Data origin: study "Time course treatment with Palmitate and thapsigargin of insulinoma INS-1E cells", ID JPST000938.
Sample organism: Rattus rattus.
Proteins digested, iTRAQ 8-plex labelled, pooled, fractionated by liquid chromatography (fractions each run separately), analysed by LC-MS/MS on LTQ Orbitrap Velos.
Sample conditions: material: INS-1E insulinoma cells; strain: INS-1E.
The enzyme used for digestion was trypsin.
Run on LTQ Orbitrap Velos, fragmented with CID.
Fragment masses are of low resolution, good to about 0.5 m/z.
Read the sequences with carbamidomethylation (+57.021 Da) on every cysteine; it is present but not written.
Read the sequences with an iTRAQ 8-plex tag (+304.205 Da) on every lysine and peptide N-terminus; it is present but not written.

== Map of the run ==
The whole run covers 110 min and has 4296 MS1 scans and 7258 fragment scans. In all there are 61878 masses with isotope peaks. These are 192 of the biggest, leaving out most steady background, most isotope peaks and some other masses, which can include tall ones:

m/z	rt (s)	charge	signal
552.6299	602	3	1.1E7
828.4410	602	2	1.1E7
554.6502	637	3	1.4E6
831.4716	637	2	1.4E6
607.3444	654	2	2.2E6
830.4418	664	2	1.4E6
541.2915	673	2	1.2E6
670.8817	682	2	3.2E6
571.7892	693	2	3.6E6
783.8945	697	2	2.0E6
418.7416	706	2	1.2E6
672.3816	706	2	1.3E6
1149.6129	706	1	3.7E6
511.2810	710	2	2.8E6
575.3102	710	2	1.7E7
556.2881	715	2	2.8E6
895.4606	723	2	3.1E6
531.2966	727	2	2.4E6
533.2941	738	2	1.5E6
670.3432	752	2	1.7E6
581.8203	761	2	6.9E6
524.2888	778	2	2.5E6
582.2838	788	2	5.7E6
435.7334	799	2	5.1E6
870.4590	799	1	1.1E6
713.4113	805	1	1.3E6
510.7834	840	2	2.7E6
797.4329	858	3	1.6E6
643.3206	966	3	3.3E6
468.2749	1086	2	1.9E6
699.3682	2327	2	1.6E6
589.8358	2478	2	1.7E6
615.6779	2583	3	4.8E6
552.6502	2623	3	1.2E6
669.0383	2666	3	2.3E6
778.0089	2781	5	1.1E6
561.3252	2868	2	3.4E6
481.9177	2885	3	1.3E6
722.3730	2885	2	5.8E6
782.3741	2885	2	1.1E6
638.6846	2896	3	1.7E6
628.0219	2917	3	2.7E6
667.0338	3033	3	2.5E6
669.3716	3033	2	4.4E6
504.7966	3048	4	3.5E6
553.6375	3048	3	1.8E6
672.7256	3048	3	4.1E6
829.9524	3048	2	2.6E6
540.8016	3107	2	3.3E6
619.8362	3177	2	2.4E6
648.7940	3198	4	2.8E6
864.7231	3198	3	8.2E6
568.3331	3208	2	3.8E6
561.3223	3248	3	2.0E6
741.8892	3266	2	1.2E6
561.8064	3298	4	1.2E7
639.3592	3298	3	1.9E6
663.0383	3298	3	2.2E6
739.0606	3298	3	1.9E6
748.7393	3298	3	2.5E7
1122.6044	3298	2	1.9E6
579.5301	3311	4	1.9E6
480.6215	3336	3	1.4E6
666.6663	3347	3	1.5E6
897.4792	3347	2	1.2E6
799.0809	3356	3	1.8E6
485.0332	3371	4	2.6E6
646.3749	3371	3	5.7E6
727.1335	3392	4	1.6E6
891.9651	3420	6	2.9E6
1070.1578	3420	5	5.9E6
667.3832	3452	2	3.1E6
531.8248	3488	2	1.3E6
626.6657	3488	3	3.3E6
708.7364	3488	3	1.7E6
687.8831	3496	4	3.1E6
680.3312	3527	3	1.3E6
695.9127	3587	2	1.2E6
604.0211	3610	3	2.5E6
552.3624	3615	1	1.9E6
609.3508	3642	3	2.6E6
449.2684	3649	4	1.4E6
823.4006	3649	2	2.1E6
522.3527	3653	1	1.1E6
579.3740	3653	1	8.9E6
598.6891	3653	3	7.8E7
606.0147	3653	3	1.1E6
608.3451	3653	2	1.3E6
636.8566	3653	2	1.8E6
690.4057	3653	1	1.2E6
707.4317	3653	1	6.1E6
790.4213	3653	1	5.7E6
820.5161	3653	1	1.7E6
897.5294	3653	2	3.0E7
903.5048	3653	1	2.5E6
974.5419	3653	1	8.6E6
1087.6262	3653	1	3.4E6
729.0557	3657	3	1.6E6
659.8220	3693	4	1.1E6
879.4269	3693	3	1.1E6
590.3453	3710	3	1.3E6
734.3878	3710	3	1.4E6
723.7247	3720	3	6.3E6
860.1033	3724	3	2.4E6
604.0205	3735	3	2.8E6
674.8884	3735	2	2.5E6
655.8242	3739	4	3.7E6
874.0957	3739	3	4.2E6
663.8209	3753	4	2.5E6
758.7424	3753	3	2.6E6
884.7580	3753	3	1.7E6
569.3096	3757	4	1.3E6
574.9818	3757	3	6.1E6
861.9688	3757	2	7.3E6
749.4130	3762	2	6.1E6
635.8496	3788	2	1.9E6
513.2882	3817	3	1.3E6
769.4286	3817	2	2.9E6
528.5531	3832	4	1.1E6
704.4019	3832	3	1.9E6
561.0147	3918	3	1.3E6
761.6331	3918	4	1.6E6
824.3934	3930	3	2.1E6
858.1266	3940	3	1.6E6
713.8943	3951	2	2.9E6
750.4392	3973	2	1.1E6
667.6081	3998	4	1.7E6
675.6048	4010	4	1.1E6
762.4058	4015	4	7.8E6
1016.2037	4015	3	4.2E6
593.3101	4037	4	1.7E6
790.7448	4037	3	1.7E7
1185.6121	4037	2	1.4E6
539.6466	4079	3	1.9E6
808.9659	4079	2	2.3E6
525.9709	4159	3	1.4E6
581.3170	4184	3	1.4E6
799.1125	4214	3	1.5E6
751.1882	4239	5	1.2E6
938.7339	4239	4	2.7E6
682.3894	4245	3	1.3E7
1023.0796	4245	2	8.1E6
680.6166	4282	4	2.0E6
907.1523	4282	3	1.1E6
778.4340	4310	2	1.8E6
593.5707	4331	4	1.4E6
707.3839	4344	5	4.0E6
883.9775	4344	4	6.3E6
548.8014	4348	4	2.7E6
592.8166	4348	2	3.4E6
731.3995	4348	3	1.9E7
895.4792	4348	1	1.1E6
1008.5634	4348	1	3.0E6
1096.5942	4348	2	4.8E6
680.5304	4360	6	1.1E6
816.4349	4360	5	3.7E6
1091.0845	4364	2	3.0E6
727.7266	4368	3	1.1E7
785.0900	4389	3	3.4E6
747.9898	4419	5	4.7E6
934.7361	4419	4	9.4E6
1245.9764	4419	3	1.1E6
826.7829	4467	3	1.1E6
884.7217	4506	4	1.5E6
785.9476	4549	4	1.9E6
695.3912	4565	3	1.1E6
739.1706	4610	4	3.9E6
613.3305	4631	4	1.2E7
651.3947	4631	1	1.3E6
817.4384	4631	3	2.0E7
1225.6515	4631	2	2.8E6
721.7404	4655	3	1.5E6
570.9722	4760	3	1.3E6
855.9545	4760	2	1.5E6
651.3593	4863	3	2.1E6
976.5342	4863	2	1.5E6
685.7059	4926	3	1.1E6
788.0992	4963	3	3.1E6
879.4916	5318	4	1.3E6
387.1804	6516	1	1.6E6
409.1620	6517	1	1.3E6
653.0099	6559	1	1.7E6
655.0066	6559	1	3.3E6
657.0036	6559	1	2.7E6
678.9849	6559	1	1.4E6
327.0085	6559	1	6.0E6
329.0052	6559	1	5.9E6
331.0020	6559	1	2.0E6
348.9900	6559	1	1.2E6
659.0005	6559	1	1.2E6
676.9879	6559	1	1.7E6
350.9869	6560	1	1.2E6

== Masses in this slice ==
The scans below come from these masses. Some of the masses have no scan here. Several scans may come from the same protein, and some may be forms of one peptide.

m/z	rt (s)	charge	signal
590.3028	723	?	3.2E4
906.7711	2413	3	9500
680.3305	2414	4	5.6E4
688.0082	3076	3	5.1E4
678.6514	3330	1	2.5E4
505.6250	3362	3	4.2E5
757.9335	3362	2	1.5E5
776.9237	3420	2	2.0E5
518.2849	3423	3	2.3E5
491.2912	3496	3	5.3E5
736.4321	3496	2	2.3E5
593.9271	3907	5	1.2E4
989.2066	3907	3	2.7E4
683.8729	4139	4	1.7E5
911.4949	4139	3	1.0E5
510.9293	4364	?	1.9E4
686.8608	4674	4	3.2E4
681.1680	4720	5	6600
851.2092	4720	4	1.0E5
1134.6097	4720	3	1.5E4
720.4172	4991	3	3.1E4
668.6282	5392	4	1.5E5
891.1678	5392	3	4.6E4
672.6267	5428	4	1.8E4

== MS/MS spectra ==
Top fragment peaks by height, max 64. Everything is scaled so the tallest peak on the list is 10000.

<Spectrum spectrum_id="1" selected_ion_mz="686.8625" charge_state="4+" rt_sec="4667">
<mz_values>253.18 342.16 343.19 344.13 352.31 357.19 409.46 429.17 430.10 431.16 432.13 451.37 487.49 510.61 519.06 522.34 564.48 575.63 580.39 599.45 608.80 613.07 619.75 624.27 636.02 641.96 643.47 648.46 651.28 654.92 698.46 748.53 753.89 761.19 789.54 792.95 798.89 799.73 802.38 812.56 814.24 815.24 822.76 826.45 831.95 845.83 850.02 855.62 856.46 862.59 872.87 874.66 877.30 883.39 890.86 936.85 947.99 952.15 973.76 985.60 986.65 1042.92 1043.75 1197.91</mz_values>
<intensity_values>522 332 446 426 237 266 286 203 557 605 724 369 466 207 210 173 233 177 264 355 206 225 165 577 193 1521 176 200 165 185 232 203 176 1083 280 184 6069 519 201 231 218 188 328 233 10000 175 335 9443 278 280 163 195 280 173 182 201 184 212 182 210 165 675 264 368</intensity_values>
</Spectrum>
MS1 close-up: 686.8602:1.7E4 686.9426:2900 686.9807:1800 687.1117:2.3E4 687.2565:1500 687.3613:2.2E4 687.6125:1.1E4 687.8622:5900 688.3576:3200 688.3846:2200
Peptide candidates: none found

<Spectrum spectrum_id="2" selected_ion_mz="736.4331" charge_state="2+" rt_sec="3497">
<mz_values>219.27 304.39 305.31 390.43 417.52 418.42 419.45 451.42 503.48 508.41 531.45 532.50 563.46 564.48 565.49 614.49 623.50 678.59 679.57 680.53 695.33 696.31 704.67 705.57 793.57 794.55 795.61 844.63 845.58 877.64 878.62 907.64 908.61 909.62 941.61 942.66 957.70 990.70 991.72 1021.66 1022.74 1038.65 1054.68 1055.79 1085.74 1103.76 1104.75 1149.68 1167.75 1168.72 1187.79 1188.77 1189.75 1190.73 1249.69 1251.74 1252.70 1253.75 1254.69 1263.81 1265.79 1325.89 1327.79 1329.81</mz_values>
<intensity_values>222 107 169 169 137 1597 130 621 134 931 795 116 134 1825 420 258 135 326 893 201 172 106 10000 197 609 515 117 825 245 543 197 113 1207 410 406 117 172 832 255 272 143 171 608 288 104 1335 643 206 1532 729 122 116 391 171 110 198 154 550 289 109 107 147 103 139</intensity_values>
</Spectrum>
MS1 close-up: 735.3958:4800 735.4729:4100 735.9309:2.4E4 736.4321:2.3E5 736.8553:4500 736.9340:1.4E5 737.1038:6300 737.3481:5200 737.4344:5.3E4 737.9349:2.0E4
Peptide candidates:
1) LLM[+15.9949]DDLK - 0.99
Fragment annotation: 451.42: y1, 564.48: y2, 679.57: y3, 941.61: y5, 1054.68: y6, 418.42: b1, 531.45: b2, 678.59: b3, 793.57: b4, 908.61: b5, 1021.66: b6, 419.45: b1+i, 532.50: b2+i, 565.49: y2+i, 680.53: y3+i, 909.62: b5+i, 942.66: y5+i, 1022.74: b6+i, 1055.79: y6+i

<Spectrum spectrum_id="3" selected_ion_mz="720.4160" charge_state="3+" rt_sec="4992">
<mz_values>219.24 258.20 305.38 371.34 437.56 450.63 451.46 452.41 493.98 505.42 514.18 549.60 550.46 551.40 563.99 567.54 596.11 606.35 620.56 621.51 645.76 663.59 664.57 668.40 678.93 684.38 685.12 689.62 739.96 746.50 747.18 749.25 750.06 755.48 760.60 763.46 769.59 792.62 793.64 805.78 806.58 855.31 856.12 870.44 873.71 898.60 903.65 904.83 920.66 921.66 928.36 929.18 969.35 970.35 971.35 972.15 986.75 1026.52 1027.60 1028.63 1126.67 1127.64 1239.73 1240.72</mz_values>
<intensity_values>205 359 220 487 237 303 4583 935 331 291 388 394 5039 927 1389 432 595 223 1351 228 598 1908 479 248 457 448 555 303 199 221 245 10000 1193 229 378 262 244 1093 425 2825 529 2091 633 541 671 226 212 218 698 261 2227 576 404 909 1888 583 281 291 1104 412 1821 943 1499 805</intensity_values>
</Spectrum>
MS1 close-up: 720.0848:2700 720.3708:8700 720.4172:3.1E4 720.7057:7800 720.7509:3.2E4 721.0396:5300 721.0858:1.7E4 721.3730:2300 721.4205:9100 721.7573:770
Peptide candidates:
1) SLTYEEVLQELVK - 0.99
Fragment annotation: 451.46: y1, 550.46: y2, 663.59: y3, 792.62: y4, 920.66: y5, 505.42: b2, 606.35: b3, 769.59: b4, 898.60: b5, 1027.60: b6, 1126.67: b7, 563.99: b7(2+), 1239.73: b8, 620.56: b8(2+), 749.25: b10(2+), 805.78: b11(2+), 855.31: b12(2+), 903.65: y5-NH3, 452.41: y1+i, 551.40: y2+i, 664.57: y3+i, 793.64: y4+i, 921.66: y5+i, 1028.63: b6+i, 1127.64: b7+i, 1240.72: b8+i

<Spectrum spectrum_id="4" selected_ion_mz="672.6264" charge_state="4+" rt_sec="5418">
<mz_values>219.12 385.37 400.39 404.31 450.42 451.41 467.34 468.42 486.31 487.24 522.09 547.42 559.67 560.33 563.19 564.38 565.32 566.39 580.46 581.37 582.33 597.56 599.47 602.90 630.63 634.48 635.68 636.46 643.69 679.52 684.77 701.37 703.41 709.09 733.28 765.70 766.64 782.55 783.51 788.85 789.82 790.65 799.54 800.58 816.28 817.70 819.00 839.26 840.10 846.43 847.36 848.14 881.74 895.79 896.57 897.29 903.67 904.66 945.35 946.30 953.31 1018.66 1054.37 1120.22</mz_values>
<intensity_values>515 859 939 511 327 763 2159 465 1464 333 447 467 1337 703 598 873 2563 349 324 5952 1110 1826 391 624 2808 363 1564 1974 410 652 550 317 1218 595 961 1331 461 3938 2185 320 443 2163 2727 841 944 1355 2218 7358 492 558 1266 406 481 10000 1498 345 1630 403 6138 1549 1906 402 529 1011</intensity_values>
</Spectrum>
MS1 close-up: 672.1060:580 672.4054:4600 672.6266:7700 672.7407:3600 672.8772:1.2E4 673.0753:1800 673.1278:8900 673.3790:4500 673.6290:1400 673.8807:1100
Peptide candidates:
1) M[+31.9898]LAEDELRDAVLLVFANK - 0.90
Fragment annotation: 451.41: y1, 565.32: y2, 636.46: y3, 783.51: y4, 1018.66: y15(2+), 1054.37: y16(2+), 703.41: y16(3+), 581.37: b2, 790.65: b11(2+), 847.36: b12(2+), 903.67: b13(2+), 953.31: b14(2+), 547.42: y2-H2O, 945.35: y14-H2O(2+), 634.48: b3-H2O, 566.39: y2+i, 582.33: b2+i

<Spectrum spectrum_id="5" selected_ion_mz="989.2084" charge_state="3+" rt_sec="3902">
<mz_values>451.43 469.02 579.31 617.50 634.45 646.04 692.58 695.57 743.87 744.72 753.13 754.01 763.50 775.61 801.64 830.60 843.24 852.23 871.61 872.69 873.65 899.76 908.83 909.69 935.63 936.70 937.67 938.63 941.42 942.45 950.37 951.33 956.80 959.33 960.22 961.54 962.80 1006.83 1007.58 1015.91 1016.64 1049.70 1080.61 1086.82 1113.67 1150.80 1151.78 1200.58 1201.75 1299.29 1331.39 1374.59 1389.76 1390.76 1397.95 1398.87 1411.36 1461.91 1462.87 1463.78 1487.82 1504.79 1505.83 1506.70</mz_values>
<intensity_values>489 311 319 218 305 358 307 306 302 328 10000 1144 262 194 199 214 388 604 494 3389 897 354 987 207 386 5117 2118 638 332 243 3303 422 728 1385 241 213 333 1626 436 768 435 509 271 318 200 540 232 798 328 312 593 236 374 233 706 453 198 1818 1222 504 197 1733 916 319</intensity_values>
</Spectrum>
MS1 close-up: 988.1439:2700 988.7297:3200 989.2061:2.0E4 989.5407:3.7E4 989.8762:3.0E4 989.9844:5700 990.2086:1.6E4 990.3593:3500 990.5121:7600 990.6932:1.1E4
Peptide candidates:
1) SLEERENAGVDPTLTIPM[+15.9949]IQK - 0.99
Fragment annotation: 451.43: y1, 692.58: y3, 936.70: y5, 1049.70: y6, 1150.80: y7, 1461.91: y10, 634.45: b3, 763.50: b4, 646.04: b9(2+), 1389.76: b10, 695.57: b10(2+), 1504.79: b11, 753.13: b11(2+), 908.83: b14(2+), 959.33: b15(2+), 1487.82: b11-NH3, 1006.83: b16-H2O(2+), 937.67: y5+i, 1151.78: y7+i, 1390.76: b10+i, 1462.87: y10+i, 1505.83: b11+i

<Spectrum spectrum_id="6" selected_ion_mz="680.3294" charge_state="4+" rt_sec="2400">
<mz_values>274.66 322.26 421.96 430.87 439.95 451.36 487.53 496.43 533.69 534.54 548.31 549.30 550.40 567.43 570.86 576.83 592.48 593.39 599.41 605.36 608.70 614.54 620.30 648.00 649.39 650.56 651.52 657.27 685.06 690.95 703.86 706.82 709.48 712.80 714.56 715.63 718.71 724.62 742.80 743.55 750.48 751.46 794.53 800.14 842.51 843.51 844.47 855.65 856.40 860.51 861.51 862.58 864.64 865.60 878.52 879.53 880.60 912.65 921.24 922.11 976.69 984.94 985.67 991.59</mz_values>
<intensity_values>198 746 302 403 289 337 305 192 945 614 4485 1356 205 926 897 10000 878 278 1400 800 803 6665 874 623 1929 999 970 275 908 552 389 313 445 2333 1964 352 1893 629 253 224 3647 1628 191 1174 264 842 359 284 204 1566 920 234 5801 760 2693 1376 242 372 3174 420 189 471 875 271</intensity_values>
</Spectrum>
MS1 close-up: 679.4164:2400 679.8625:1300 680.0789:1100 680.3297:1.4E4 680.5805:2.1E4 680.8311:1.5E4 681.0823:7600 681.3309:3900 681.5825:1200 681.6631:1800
Peptide candidates:
1) REVNQHDEDGNELQTTPEFR - 0.99
Fragment annotation: 322.26: y2, 451.36: y3, 548.31: y4, 649.39: y5, 750.48: y6, 878.52: y7, 991.59: y8, 703.86: y12(2+), 592.48: b7(2+), 714.56: b9(2+), 800.14: b11(2+), 864.64: b12(2+), 576.83: b12(3+), 921.24: b13(2+), 614.54: b13(3+), 984.94: b14(2+), 860.51: y7-H2O, 549.30: y4+i, 650.56: y5+i, 751.46: y6+i, 861.51: y7-H2O+i, 879.53: y7+i

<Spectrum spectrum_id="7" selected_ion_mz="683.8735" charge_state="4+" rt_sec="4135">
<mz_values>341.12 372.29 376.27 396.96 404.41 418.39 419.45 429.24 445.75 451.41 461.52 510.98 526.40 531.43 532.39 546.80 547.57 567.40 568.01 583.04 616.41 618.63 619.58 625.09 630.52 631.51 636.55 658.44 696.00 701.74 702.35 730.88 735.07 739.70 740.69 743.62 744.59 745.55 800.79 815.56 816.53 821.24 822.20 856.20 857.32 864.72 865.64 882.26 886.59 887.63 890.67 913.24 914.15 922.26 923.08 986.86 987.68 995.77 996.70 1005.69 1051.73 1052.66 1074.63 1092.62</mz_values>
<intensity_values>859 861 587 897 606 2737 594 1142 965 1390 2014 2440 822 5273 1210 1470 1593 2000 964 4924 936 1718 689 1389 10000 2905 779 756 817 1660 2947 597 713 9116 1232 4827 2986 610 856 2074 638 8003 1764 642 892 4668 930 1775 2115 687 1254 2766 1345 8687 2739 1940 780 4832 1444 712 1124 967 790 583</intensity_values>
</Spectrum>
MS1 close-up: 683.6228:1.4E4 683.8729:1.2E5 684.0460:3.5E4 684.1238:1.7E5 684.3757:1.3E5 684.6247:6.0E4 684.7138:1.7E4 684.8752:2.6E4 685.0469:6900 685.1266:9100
Peptide candidates:
1) IIVIM[+15.9949]DSYDNDLVERGQK - 0.99
Fragment annotation: 451.41: y1, 636.55: y3, 396.96: y4(2+), 461.52: y5(2+), 510.98: y6(2+), 567.40: y7(2+), 625.09: y8(2+), 739.70: y10(2+), 821.24: y11(2+), 864.72: y12(2+), 922.26: y13(2+), 995.77: y14(2+), 418.39: b1, 531.43: b2, 630.52: b3, 743.62: b4, 890.67: b5, 1005.69: b6, 800.79: b11(2+), 857.32: b12(2+), 1074.63: b7-H2O, 419.45: b1+i, 532.39: b2+i, 631.51: b3+i, 744.59: b4+i

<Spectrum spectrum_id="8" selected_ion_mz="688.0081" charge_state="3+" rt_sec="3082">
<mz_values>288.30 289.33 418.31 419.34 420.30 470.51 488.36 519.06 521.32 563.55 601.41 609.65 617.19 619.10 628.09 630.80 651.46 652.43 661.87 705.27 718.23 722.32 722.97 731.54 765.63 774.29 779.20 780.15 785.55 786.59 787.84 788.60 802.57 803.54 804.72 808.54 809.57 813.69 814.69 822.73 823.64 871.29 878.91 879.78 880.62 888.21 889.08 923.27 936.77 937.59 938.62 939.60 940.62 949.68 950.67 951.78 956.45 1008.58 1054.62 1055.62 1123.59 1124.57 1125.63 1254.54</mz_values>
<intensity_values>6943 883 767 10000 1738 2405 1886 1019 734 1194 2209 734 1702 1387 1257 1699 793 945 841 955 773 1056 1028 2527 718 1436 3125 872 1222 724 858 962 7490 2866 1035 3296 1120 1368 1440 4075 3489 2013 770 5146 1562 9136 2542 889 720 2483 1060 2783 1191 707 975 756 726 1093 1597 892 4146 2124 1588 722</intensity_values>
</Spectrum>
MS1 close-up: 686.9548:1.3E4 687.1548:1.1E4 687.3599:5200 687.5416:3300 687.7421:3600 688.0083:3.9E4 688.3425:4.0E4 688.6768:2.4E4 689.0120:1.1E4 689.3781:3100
Peptide candidates:
1) NPYEEADHNSLAEIR - 0.99
Fragment annotation: 288.30: y2, 488.36: y4, 601.41: y5, 802.57: y7, 939.60: y8, 470.51: y8(2+), 1054.62: y9, 563.55: y10(2+), 628.09: y11(2+), 774.29: y13(2+), 822.73: y14(2+), 419.34: b1, 808.54: b4, 937.59: b5, 1008.58: b6, 1123.59: b7, 630.80: b8(2+), 731.54: b10(2+), 787.84: b11(2+), 888.21: b13(2+), 785.55: y7-NH3, 779.20: b11-H2O(2+), 814.69: b12-H2O(2+), 878.91: b13-H2O(2+), 651.46: a3, 420.30: b1+i, 786.59: y7-NH3+i, 803.54: y7+i, 809.57: b4+i, 938.62: b5+i, 940.62: y8+i, 1055.62: y9+i, 1124.57: b7+i

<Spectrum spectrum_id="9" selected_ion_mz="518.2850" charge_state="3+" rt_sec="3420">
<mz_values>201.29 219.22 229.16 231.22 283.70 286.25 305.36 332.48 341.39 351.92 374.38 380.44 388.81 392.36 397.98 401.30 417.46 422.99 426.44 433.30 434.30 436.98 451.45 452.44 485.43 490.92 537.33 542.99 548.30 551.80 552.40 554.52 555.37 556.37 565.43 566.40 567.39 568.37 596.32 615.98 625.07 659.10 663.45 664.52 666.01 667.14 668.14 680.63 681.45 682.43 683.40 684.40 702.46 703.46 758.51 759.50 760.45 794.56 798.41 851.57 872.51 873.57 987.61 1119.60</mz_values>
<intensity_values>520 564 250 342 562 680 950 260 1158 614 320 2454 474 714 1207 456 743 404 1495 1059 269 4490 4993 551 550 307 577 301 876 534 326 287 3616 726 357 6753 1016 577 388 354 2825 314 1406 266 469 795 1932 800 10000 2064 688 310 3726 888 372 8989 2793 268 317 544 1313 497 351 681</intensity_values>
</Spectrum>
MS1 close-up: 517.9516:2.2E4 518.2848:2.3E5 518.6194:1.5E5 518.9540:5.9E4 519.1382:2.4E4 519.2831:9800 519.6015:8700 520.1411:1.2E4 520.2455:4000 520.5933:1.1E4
Peptide candidates:
1) SYFGLDDK - 0.99
Fragment annotation: 451.45: y1, 566.40: y2, 283.70: y2(2+), 681.45: y3, 341.39: y3(2+), 794.56: y4, 397.98: y4(2+), 851.57: y5, 426.44: y5(2+), 392.36: b1, 555.37: b2, 702.46: b3, 759.50: b4, 380.44: b4(2+), 872.51: b5, 436.98: b5(2+), 987.61: b6, 551.80: b7(2+), 433.30: y1-H2O, 663.45: y3-H2O, 537.33: b2-H2O, 434.30: y1-H2O+i, 452.44: y1+i, 556.37: b2+i, 567.39: y2+i, 664.52: y3-H2O+i, 682.43: y3+i, 703.46: b3+i, 760.45: b4+i, 873.57: b5+i

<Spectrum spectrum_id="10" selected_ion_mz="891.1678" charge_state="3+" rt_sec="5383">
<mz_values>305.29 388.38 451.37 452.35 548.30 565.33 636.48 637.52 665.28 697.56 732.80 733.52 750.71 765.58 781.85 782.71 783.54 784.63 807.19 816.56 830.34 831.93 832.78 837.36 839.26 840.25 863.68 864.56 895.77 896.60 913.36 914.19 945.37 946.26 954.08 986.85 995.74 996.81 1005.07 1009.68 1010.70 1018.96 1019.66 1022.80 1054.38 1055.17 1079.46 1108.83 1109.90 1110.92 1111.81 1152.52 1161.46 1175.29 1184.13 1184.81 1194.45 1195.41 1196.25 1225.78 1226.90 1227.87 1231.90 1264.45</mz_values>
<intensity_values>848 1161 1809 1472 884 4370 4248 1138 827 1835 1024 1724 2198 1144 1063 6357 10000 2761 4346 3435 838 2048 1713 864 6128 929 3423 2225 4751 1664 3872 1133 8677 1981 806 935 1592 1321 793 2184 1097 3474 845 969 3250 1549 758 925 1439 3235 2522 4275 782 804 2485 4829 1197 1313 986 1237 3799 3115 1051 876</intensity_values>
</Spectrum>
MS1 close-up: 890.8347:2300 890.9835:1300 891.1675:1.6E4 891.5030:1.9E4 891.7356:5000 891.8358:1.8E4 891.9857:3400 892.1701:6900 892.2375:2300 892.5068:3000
Relative to scan 4, the neutral mass is about 15.99 Da lighter. Recurring here: scan 4's y1 and y4. Moved by the same mass, divided by the ion's charge: that scan's b11(2+) to 782.71, b12(2+) to 839.26, b13(2+) to 895.77, b14(2+) to 945.37.
Peptide candidates:
1) M[+15.9949]LAEDELRDAVLLVFANK - 0.99
Fragment annotation: 451.37: y1, 783.54: y4, 995.74: y6, 1108.83: y7, 831.93: y12(2+), 954.08: y14(2+), 1110.92: y17(2+), 732.80: b10(2+), 782.71: b11(2+), 839.26: b12(2+), 895.77: b13(2+), 945.37: b14(2+), 565.33: y2 or b2, 636.48: y3 or b3, 697.56: b9(2+) or y10(2+), 765.58: b4 or y4-H2O, 1018.96: y15(2+) or b15(2+), 1054.38: y16(2+) or b16(2+), 784.63: y4+i

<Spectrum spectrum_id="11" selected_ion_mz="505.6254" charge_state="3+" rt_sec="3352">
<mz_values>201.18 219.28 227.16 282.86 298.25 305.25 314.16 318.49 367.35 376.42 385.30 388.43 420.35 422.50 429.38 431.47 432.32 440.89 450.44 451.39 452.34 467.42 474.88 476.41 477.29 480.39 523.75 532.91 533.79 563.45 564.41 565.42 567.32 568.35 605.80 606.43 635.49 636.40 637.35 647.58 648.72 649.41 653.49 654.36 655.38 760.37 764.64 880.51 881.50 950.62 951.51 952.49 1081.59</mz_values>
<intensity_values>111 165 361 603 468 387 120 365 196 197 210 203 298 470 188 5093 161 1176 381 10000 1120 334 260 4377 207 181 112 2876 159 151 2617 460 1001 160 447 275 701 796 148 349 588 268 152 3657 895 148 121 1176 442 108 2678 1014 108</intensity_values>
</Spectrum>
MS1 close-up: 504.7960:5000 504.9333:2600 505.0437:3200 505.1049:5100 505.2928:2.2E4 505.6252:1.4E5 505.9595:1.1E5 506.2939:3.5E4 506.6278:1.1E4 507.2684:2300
Peptide candidates:
1) DFSPEALK - 0.99
Fragment annotation: 451.39: y1, 564.41: y2, 282.86: y2(2+), 635.49: y3, 318.49: y3(2+), 431.47: y5(2+), 474.88: y6(2+), 420.35: b1, 567.32: b2, 654.36: b3, 880.51: b5, 440.89: b5(2+), 951.51: b6, 476.41: b6(2+), 532.91: b7(2+), 636.40: b3-H2O, 467.42: b6-H2O(2+), 452.34: y1+i, 565.42: y2+i, 568.35: b2+i, 637.35: b3-H2O+i, 655.38: b3+i, 881.50: b5+i, 952.49: b6+i

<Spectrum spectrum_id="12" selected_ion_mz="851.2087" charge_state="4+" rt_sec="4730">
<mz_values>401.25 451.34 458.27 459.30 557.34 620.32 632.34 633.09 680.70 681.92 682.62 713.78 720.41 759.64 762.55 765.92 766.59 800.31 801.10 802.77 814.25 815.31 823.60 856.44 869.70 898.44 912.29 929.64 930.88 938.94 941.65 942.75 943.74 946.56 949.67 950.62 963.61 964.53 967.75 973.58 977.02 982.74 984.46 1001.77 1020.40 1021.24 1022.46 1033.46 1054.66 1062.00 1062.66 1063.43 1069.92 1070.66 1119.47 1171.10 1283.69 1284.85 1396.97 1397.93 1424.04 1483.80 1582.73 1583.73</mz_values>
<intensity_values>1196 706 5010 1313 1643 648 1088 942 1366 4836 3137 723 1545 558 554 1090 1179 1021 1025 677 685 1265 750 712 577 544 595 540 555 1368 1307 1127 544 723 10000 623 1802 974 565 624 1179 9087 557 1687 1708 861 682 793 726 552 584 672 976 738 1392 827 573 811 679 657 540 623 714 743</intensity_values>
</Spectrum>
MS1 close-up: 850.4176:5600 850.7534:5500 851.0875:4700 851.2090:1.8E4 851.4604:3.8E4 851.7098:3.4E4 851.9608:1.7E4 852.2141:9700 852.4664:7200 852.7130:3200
Peptide candidates:
1) KDGLGLAVPAPTFYVSDVENYVGPER - 0.99
Fragment annotation: 401.25: y3, 458.27: y4, 557.34: y5, 720.41: y6, 632.34: b7(2+), 681.92: b8(2+), 765.92: b10(2+), 938.94: b13(2+), 1171.10: b17(2+), 1284.85: b19(2+), 929.64: b13-H2O(2+), 963.61: y8 or y17-NH3(2+), 1020.40: b14(2+) or y18(2+), 1069.92: b15(2+) or y19(2+), 459.30: y4+i

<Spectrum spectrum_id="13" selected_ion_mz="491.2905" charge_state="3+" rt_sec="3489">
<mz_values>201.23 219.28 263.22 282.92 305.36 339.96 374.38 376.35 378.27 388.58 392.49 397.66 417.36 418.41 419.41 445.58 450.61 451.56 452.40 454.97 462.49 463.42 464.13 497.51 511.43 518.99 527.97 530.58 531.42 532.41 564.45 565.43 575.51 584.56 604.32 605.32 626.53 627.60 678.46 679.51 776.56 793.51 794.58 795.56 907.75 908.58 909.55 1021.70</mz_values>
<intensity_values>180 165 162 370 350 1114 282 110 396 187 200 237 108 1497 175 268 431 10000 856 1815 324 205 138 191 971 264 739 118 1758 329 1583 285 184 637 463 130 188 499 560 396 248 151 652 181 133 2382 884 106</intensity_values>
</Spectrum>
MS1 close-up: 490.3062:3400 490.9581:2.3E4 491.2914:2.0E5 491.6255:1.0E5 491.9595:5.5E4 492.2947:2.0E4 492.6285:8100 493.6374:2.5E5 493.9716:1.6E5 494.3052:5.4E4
Same neutral mass as scan 2, at another charge and at about the same time. Recurring here: scan 2's b1, b2, b3, b4, b5, y1 and y2.
Peptide candidates:
1) LLM[+15.9949]DDLK - 0.99
Fragment annotation: 451.56: y1, 564.45: y2, 282.92: y2(2+), 794.58: y4, 527.97: y6(2+), 418.41: b1, 531.42: b2, 678.46: b3, 339.96: b3(2+), 793.51: b4, 908.58: b5, 454.97: b5(2+), 511.43: b6(2+), 776.56: y4-H2O, 462.49: y5-H2O(2+), 518.99: y6-H2O(2+), 419.41: b1+i, 452.40: y1+i, 532.41: b2+i, 565.43: y2+i, 795.56: y4+i, 909.55: b5+i

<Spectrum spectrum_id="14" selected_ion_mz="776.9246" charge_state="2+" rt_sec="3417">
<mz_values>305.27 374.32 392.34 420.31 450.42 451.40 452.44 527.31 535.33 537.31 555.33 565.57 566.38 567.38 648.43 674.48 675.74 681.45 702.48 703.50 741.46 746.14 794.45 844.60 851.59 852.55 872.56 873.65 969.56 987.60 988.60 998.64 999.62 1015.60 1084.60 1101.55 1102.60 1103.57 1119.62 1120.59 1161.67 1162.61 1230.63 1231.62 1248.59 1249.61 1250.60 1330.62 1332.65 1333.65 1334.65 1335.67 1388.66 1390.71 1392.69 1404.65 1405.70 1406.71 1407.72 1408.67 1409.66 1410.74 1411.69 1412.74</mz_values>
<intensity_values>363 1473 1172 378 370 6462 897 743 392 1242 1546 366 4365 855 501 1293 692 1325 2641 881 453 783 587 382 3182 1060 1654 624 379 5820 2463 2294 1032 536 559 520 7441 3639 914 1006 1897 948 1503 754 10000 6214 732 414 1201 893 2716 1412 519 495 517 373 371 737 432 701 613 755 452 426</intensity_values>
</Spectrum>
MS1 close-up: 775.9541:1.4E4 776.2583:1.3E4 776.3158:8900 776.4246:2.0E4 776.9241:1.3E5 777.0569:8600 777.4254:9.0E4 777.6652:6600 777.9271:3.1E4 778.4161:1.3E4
Same neutral mass as scan 9, at another charge and at about the same time. Shared peaks include that scan's b3, b5, b6, y1, y2, y3, y4 and y5.
Peptide candidates:
1) SYFGLDDK - 0.99
Fragment annotation: 451.40: y1, 566.38: y2, 681.45: y3, 794.45: y4, 851.59: y5, 998.64: y6, 1161.67: y7, 392.34: b1, 555.33: b2, 702.48: b3, 872.56: b5, 987.60: b6, 1102.60: b7, 537.31: b2-H2O, 741.46: b4-H2O, 969.56: b6-H2O, 1084.60: b7-H2O, 527.31: a2, 674.48: a3, 844.60: a5, 452.44: y1+i, 567.38: y2+i, 703.50: b3+i, 852.55: y5+i, 873.65: b5+i, 988.60: b6+i, 999.62: y6+i, 1103.57: b7+i, 1162.61: y7+i

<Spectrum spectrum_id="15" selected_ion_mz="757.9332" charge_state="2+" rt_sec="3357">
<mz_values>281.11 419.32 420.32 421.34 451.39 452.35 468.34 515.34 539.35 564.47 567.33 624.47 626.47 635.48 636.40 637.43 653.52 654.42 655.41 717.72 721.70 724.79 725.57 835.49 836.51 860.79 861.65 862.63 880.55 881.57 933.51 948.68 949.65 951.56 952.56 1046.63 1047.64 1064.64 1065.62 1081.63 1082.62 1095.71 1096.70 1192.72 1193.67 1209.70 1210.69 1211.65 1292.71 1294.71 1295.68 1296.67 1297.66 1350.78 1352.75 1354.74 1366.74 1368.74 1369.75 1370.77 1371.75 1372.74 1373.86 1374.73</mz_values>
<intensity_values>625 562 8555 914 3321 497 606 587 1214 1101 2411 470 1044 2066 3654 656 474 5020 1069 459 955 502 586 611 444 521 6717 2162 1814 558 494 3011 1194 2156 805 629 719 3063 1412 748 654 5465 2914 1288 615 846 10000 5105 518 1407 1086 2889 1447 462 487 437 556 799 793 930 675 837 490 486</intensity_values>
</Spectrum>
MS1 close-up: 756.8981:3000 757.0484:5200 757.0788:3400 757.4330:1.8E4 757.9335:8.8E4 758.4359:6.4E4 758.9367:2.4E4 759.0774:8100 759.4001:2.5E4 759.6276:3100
Same neutral mass as scan 11, at another charge and at about the same time. Recurring here: scan 11's b1, b2, b3, b5, b6, y1, y2 and y3.
Peptide candidates:
1) DFSPEALK - 0.98
Fragment annotation: 451.39: y1, 564.47: y2, 635.48: y3, 861.65: y5, 948.68: y6, 1095.71: y7, 420.32: b1, 567.33: b2, 654.42: b3, 880.55: b5, 951.56: b6, 1064.64: b7, 636.40: b3-H2O, 933.51: b6-H2O, 1046.63: b7-H2O, 1047.64: b7-NH3, 539.35: a2, 626.47: a3, 421.34: b1+i, 452.35: y1+i, 655.41: b3+i, 862.63: y5+i, 881.57: b5+i, 949.65: y6+i, 952.56: b6+i, 1065.62: b7+i, 1096.70: y7+i

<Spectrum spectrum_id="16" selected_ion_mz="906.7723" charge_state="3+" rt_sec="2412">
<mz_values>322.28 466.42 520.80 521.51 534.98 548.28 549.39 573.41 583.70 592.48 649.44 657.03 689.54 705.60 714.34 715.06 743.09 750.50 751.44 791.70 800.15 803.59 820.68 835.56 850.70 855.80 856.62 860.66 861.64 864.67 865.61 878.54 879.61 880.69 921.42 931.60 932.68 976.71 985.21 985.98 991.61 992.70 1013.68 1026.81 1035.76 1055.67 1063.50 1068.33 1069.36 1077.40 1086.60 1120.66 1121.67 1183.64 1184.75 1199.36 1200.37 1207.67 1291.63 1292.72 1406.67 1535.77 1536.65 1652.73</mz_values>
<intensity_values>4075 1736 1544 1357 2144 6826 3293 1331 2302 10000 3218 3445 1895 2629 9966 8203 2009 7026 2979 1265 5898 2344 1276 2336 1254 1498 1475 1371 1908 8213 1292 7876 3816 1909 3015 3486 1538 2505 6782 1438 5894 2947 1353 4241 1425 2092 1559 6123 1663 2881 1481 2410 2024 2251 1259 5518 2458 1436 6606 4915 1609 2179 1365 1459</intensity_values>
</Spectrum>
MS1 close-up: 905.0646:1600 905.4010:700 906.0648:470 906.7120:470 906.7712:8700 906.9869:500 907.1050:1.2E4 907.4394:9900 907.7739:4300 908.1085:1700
Same neutral mass as scan 6, in a different charge state and at about the same time. The peaks in common include scan 6's b13(2+), b14(2+), y2, y4, y5, y6, y7 and y8.
Peptide candidates:
1) REVNQHDEDGNELQTTPEFR - 0.99
Fragment annotation: 322.28: y2, 548.28: y4, 649.44: y5, 750.50: y6, 878.54: y7, 991.61: y8, 1120.66: y9, 1291.63: y11, 1406.67: y12, 1535.77: y13, 689.54: b3, 803.59: b4, 931.60: b5, 466.42: b5(2+), 534.98: b6(2+), 1183.64: b7, 592.48: b7(2+), 714.34: b9(2+), 743.09: b10(2+), 800.15: b11(2+), 864.67: b12(2+), 921.42: b13(2+), 985.21: b14(2+), 1035.76: b15(2+), 1199.36: b18(2+), 573.41: b2-NH3, 1026.81: b15-H2O(2+), 657.03: b8(2+) or b14(3+), 549.39: y4+i, 751.44: y6+i, 879.61: y7+i, 932.68: b5+i, 992.70: y8+i, 1121.67: y9+i, 1184.75: b7+i, 1292.72: y11+i, 1536.65: y13+i

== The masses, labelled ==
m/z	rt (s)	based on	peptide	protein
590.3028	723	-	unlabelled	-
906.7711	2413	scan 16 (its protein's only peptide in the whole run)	REVNQHDEDGNELQTTPEFR	Custos (rests on one peptide)
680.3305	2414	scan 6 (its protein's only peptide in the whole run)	REVNQHDEDGNELQTTPEFR	Custos (rests on one peptide)
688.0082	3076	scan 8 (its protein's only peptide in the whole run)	NPYEEADHNSLAEIR	Mgat5 (rests on one peptide)
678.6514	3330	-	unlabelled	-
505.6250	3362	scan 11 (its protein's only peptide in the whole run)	DFSPEALK	Eif3h (rests on one peptide)
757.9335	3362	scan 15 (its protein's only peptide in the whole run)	DFSPEALK	Eif3h (rests on one peptide)
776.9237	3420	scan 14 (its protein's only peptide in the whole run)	SYFGLDDK	Ifi47 (rests on one peptide)
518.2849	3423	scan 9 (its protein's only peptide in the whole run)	SYFGLDDK	Ifi47 (rests on one peptide)
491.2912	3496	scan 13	LLM[+15.9949]DDLK	Acsl1
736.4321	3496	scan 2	LLM[+15.9949]DDLK	Acsl1
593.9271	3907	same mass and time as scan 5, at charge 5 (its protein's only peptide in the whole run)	SLEERENAGVDPTLTIPM[+15.9949]IQK	Gpkow (rests on one peptide)
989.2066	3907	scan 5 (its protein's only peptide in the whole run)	SLEERENAGVDPTLTIPM[+15.9949]IQK	Gpkow (rests on one peptide)
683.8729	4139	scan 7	IIVIM[+15.9949]DSYDNDLVERGQK	Acsl1
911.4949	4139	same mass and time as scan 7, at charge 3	IIVIM[+15.9949]DSYDNDLVERGQK	Acsl1
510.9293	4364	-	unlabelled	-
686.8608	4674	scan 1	unlabelled	-
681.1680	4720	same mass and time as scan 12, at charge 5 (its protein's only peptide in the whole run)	KDGLGLAVPAPTFYVSDVENYVGPER	Phf2 (rests on one peptide)
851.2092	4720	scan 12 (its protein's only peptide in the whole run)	KDGLGLAVPAPTFYVSDVENYVGPER	Phf2 (rests on one peptide)
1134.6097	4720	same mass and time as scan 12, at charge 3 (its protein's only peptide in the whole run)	KDGLGLAVPAPTFYVSDVENYVGPER	Phf2 (rests on one peptide)
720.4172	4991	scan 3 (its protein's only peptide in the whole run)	SLTYEEVLQELVK	Rab11fip2 (rests on one peptide)
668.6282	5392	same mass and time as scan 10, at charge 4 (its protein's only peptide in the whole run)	M[+15.9949]LAEDELRDAVLLVFANK	Arf1 (or a close relative) (rests on one peptide)
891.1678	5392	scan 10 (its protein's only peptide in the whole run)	M[+15.9949]LAEDELRDAVLLVFANK	Arf1 (or a close relative) (rests on one peptide)
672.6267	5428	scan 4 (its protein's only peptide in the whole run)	M[+31.9898]LAEDELRDAVLLVFANK	Arf1 (or a close relative) (rests on one peptide)

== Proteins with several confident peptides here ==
- Scans 2, 7 and 13: 2 peptides of Long-chain-fatty-acid--CoA ligase 1 (Acsl1, P18163, Rattus norvegicus). These scans cover residues 224-241 and 351-357 of its 699 residues.